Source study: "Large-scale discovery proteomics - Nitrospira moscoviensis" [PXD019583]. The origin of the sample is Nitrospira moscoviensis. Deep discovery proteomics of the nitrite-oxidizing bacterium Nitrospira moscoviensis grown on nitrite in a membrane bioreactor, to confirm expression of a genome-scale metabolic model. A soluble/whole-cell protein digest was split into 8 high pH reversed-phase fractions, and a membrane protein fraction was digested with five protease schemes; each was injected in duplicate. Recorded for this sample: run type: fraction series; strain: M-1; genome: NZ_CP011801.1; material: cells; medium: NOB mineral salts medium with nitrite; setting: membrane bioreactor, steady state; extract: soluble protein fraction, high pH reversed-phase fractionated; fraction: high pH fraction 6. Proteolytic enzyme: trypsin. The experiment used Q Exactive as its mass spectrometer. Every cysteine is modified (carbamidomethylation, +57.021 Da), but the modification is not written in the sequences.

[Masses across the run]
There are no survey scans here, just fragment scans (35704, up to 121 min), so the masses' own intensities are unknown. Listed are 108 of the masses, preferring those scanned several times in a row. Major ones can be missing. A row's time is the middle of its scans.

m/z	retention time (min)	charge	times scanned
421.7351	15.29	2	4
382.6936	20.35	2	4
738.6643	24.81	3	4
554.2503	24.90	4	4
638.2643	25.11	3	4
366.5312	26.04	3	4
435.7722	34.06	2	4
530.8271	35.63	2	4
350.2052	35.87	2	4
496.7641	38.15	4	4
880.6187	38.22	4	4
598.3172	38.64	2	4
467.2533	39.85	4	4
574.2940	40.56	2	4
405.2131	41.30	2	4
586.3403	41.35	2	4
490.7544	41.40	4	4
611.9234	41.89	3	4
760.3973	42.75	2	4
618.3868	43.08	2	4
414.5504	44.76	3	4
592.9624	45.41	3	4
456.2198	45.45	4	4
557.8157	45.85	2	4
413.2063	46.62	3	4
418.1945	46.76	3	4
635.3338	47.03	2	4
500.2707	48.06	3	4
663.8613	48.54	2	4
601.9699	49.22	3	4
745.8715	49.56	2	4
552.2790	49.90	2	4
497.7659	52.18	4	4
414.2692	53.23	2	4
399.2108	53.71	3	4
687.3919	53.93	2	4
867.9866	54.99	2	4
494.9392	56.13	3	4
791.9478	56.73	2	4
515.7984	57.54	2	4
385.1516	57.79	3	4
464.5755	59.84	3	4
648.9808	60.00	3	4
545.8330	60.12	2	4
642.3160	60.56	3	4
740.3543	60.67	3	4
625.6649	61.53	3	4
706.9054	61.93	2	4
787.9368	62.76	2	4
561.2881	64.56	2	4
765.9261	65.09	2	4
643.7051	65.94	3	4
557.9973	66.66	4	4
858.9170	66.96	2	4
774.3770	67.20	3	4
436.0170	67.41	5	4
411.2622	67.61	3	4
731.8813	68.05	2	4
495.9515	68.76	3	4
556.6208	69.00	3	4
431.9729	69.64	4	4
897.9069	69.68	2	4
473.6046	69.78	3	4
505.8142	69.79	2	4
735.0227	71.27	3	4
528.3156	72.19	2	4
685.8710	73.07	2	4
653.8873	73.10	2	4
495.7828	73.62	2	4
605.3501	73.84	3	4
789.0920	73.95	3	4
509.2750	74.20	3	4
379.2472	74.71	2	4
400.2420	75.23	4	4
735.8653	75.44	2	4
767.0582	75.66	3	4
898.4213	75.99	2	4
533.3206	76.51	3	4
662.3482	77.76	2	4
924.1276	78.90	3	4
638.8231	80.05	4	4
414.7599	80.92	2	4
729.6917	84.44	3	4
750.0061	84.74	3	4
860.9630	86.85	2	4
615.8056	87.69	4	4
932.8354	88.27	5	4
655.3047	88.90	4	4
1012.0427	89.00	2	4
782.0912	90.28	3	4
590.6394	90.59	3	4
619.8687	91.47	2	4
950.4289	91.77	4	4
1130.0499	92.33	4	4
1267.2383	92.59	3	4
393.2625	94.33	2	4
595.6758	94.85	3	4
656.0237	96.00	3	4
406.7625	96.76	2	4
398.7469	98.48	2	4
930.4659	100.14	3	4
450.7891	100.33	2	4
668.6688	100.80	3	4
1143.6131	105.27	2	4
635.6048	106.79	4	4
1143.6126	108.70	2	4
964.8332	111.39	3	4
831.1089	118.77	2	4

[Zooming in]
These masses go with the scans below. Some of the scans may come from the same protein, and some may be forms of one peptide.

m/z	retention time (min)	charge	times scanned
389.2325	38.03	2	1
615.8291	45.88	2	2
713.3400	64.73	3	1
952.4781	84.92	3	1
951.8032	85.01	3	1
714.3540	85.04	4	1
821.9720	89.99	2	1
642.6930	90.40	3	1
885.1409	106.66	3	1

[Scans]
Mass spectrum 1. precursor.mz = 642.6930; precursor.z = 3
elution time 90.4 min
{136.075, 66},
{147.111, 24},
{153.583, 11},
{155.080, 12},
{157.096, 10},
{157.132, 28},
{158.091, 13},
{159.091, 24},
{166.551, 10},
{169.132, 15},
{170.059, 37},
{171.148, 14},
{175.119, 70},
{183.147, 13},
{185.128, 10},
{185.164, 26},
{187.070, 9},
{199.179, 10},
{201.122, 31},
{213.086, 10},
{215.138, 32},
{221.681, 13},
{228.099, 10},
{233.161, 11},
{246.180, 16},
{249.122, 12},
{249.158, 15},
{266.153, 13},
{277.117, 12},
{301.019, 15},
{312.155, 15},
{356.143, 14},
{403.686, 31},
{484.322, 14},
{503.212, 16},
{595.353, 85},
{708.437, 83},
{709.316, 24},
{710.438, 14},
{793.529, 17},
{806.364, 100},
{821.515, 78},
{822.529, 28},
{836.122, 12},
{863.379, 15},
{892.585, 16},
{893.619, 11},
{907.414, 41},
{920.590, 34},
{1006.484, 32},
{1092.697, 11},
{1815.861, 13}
Interpreted peaks: 158.091: y1-NH3; 175.119: y1; 201.122: internal VT; 249.122: internal EF-CO; 277.117: internal EF; 356.143: internal PEE; 403.686: y6++; 503.212: internal PEEF; 595.353: b5; 708.437: b6; 709.316: y5; 793.529: a7; 806.364: y6; 821.515: b7; 907.414: y7; 920.590: b8; 1006.484: y8
Potential peptides:
1. RIPLDLIVVTPEEFER - 0.99
Protein: DNA polymerase, beta-like region (NITMOv2_1891, A0A0K2GBG3)

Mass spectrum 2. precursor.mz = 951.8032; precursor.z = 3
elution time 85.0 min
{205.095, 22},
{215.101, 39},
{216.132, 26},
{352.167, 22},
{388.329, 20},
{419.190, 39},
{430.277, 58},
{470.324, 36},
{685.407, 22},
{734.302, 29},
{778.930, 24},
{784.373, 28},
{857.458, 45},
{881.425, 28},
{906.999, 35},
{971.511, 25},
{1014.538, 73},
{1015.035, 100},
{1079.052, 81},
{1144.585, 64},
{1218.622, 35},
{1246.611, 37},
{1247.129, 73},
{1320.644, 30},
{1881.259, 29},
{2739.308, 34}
Interpreted peaks: 205.095: internal FG; 215.101: b2; 352.167: internal FGF; 419.190: b4; 430.277: y4; 857.458: y16++; 906.999: y17++; 1014.538: y19++; 1015.035: y19++ iso1; 1079.052: y20++; 1144.585: y21++; 1246.611: y23++
Potential peptides:
1. DVFGFMESQVSAERPHAHVIADIAAR - 0.90
Protein: ornithine cyclodeaminase (NITMOv2_0476, A0A0K2G8K6)

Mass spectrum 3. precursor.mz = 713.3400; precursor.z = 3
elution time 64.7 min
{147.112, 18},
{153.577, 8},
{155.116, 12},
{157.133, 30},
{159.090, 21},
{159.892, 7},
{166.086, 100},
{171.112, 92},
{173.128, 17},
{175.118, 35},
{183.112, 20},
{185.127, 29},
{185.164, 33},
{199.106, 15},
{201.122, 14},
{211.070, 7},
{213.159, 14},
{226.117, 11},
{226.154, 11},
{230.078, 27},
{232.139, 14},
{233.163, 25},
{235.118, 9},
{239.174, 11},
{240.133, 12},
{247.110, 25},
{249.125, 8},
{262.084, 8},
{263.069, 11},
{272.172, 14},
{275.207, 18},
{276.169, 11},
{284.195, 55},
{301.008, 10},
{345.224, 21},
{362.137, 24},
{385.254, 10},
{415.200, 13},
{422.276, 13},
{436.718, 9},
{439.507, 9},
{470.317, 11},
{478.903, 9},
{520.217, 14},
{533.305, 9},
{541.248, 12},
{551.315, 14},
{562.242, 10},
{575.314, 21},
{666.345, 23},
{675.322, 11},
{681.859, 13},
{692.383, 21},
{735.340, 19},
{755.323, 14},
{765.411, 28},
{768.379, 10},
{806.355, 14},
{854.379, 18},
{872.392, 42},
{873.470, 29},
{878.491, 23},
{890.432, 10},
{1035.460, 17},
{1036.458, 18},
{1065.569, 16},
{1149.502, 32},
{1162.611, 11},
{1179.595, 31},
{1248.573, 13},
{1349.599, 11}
Interpreted peaks: 171.112: b2; 175.118: y1; 232.139: y2; 284.195: b3; 345.224: y3; 575.314: y5; 675.322: y11++; 735.340: y6; 755.323: y12++; 854.379: y14++; 872.392: y7; 890.432: b8; 1035.460: y8; 1036.458: y8 iso1; 1149.502: y9; 1248.573: y10
Potential peptides:
1. VALFPTCTVNYHCTEIGR - 0.99
Protein: Fe-S oxidoreductase (NITMOv2_3017, A0A0K2GEP5)
Probable second peptide in the scan: VM[+15.9949]DWLVDEFKK [z=2] - 147.112: y1; 247.110: b2; 275.207: y2; 362.137: b3; 422.276: y3; 551.315: y4; 666.345: y5; 765.411: y6; 878.491: y7; 1179.595: y9

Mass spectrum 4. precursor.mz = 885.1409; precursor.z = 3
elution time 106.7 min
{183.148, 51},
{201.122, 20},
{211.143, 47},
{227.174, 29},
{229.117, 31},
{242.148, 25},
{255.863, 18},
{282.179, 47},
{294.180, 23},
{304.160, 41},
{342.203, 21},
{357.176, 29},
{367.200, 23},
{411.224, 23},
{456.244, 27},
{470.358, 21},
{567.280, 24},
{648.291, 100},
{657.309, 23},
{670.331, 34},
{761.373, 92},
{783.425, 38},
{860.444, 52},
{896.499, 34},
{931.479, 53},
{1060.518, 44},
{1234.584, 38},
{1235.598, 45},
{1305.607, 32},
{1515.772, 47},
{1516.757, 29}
Interpreted peaks: none
Potential peptides: unknown

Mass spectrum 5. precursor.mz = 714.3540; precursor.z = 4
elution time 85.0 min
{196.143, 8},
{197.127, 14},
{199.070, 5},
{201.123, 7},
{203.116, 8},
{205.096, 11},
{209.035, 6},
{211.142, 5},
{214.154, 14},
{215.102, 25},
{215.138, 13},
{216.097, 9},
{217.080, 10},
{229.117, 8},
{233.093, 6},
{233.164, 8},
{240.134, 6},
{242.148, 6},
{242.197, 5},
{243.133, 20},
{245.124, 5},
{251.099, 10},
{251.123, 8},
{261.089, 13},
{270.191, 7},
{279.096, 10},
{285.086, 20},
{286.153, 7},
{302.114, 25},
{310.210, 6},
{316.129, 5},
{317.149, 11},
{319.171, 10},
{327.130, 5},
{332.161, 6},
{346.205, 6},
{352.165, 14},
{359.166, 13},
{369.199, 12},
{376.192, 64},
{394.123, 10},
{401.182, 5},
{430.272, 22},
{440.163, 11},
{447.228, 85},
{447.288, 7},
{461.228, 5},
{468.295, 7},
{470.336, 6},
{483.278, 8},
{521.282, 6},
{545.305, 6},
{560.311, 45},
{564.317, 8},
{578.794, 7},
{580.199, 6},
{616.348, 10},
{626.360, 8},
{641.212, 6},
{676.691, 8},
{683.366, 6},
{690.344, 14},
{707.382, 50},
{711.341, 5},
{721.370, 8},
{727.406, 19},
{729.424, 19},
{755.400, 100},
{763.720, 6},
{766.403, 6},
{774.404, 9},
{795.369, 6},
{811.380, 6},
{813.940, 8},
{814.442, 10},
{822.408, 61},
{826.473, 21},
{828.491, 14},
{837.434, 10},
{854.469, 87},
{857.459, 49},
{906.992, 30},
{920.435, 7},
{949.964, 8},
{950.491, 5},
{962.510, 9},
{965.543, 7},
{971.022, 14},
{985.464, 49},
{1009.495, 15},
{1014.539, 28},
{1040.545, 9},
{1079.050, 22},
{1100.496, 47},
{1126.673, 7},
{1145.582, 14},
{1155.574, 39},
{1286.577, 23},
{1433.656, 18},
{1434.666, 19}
Interpreted peaks: 215.102: b2; 346.205: y10+++; 401.182: b4-H2O; 430.272: y4; 483.278: y9++; 545.305: y5; 616.348: y6; 676.691: y19+++; 729.424: y7; 813.940: y15++; 814.442: y15++ iso1; 828.491: y8; 857.459: y16++; 906.992: y17++; 962.510: y18-NH3++; 965.543: y9; 971.022: y18++; 1014.539: y19++; 1079.050: y20++
Potential peptides:
1. DVFGFMESQVSAERPHAHVIADIAAR via the M+1 peak - 0.99
Protein: ornithine cyclodeaminase (NITMOv2_0476, A0A0K2G8K6)

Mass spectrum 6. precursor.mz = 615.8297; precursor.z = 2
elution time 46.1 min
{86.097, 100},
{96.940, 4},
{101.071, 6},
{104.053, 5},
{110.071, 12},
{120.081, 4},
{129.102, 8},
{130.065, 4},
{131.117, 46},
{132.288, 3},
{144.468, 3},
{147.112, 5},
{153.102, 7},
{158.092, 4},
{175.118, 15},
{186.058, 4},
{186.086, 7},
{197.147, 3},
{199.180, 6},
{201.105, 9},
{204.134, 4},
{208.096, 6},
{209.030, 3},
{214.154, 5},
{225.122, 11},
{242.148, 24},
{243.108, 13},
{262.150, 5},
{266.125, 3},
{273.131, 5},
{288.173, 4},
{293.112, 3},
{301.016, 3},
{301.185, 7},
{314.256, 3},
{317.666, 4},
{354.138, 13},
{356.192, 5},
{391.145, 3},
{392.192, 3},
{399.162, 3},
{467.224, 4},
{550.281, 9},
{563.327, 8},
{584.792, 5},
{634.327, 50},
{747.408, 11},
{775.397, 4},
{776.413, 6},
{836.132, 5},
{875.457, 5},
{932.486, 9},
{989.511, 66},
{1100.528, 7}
Interpreted peaks: 86.097: imm. L/I; 101.071: imm. Q; 120.081: imm. F; 158.092: y1-NH3; 175.118: y1; 186.086: internal QG; 214.154: a2; 225.122: b2-NH3; 242.148: b2; 243.108: internal QGG; 262.150: y2; 317.666: y5++; 356.192: b4; 392.192: y3-NH3; 467.224: b5-NH3; 550.281: y10-H2O++; 634.327: y5; 747.408: y6; 875.457: y7; 932.486: y8; 989.511: y9; 1100.528: y10-NH3
Potential peptides:
1. LQGGQLPQFSR - 0.99
Protein: Uncharacterized protein (NITMOv2_0583, A0A0K2G839)

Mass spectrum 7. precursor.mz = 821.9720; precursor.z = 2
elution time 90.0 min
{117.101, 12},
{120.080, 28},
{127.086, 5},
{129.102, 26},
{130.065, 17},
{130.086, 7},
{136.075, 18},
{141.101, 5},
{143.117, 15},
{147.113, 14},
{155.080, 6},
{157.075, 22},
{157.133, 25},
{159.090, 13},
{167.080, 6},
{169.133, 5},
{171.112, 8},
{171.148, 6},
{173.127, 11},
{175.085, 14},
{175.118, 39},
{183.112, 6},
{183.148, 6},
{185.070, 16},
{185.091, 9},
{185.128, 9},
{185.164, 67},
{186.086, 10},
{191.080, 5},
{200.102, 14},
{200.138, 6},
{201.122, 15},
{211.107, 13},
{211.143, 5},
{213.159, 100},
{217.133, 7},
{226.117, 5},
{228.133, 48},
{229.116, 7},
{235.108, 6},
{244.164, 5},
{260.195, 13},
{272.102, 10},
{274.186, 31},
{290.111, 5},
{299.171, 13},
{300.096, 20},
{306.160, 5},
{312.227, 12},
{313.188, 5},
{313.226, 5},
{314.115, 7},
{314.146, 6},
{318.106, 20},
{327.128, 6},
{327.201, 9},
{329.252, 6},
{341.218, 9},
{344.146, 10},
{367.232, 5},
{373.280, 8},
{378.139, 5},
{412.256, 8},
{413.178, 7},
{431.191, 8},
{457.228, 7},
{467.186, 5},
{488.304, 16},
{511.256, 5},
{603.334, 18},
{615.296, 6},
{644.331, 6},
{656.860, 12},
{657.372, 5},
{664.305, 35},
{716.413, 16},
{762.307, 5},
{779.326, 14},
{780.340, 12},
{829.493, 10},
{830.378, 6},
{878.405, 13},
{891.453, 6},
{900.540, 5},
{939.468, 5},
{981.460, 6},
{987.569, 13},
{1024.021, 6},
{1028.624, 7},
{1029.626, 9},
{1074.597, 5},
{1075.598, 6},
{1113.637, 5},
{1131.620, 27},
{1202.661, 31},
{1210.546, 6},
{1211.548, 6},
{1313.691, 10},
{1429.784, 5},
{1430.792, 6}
Interpreted peaks: 129.102: y1-H2O; 130.086: y1-NH3; 147.113: y1; 185.164: a2; 213.159: b2; 260.195: y2; 299.171: internal VQA; 312.227: b3; 327.201: internal VVQ; 344.146: internal LDD; 373.280: y3; 457.228: internal LLDD; 488.304: y4; 603.334: y5; 656.860: y13-H2O++; 716.413: y6; 829.493: y7; 900.540: y8; 987.569: y9; 1074.597: y10; 1075.598: y10 iso1; 1131.620: y11; 1202.661: y12; 1313.691: y13-NH3; 1429.784: y14; 1430.792: y14 iso1
Potential peptides:
1. IVVQAGSSALLDDILK via the M+1 peak - 0.99
Protein: ornithine cyclodeaminase (NITMOv2_0476, A0A0K2G8K6)

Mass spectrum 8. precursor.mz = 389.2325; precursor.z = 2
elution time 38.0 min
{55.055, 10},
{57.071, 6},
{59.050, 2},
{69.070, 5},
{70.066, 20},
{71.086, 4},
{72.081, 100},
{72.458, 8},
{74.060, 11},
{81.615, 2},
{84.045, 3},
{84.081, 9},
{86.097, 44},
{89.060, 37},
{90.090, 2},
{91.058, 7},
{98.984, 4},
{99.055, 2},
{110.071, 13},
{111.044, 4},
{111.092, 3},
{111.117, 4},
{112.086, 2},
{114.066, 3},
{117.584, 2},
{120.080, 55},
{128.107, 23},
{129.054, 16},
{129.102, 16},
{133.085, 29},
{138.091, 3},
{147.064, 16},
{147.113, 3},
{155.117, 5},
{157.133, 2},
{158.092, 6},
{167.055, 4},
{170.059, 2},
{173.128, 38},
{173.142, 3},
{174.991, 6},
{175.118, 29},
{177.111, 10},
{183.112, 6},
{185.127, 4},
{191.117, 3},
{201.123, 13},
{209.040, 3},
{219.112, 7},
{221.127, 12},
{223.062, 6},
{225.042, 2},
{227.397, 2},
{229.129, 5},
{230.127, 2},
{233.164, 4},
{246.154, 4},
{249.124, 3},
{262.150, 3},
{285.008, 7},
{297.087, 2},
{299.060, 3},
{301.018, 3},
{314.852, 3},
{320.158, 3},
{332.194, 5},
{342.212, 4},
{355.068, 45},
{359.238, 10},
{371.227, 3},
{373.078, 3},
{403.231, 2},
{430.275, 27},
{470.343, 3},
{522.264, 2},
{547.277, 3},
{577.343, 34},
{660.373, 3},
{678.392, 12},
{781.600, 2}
Interpreted peaks: 72.081: imm. V; 74.060: imm. T; 86.097: imm. L/I; 112.086: imm. R-NH3; 120.080: imm. F; 157.133: internal AL-CO; 158.092: y1-NH3; 173.128: a2; 175.118: y1; 183.112: b2-H2O; 185.127: internal AL; 191.117: internal FA-CO; 201.123: b2; 219.112: internal FA; 221.127: internal TF-CO; 229.129: y2-NH3; 246.154: y2; 249.124: internal TF; 320.158: internal TFA; 332.194: internal FAL; 342.212: y3-NH3; 359.238: y3; 403.231: internal FALA; 430.275: y4; 577.343: y5; 660.373: y6-H2O; 678.392: y6
Potential peptides:
1. VTFALAR - 0.99
Protein: Cobalt-precorrin-5B C(1)-methyltransferase (cbiD, A0A0K2GAP4)

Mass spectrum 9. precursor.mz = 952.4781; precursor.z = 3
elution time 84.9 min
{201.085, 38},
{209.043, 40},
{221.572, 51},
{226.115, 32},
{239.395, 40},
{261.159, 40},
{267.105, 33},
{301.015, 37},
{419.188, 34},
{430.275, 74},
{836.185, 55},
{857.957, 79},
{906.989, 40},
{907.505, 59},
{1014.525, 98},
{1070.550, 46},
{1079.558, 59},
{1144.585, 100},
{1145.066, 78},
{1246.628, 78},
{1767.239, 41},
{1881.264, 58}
Interpreted peaks: 419.188: b4; 430.275: y4; 906.989: y17++; 1014.525: y19++; 1070.550: y20-NH3++; 1144.585: y21++; 1246.628: y23++
Potential peptides:
1. DVFGFMESQVSAERPHAHVIADIAAR via the M+2 peak - 0.60
Protein: ornithine cyclodeaminase (NITMOv2_0476, A0A0K2G8K6), if the peptide is right

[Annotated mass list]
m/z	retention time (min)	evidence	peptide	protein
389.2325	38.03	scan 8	VTFALAR	cbiD
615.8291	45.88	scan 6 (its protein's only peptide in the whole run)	LQGGQLPQFSR	Uncharacterized protein (A0A0K2G839) (rests on one peptide)
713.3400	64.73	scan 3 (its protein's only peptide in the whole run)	VALFPTCTVNYHCTEIGR	Fe-S oxidoreductase (A0A0K2GEP5) (rests on one peptide)
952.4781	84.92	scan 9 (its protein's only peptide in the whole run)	DVFGFMESQVSAERPHAHVIADIAAR via the M+2 peak (uncertain)	ornithine cyclodeaminase (A0A0K2G8K6), if the peptide is right (rests on one peptide)
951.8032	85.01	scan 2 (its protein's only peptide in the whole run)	DVFGFMESQVSAERPHAHVIADIAAR	ornithine cyclodeaminase (A0A0K2G8K6) (rests on one peptide)
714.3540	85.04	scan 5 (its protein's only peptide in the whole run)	DVFGFMESQVSAERPHAHVIADIAAR via the M+1 peak	ornithine cyclodeaminase (A0A0K2G8K6) (rests on one peptide)
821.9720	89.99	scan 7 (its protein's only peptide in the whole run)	IVVQAGSSALLDDILK via the M+1 peak	ornithine cyclodeaminase (A0A0K2G8K6) (rests on one peptide)
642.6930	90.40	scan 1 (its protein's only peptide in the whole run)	RIPLDLIVVTPEEFER	DNA polymerase, beta-like region (A0A0K2GBG3) (rests on one peptide)
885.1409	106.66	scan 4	unlabelled	-

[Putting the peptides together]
- Scans 2, 5 and 7: 2 peptides of ornithine cyclodeaminase (NITMOv2_0476, A0A0K2G8K6). These scans cover residues 53-68 and 168-193 of its 414 residues. Scan 9 may belong here too.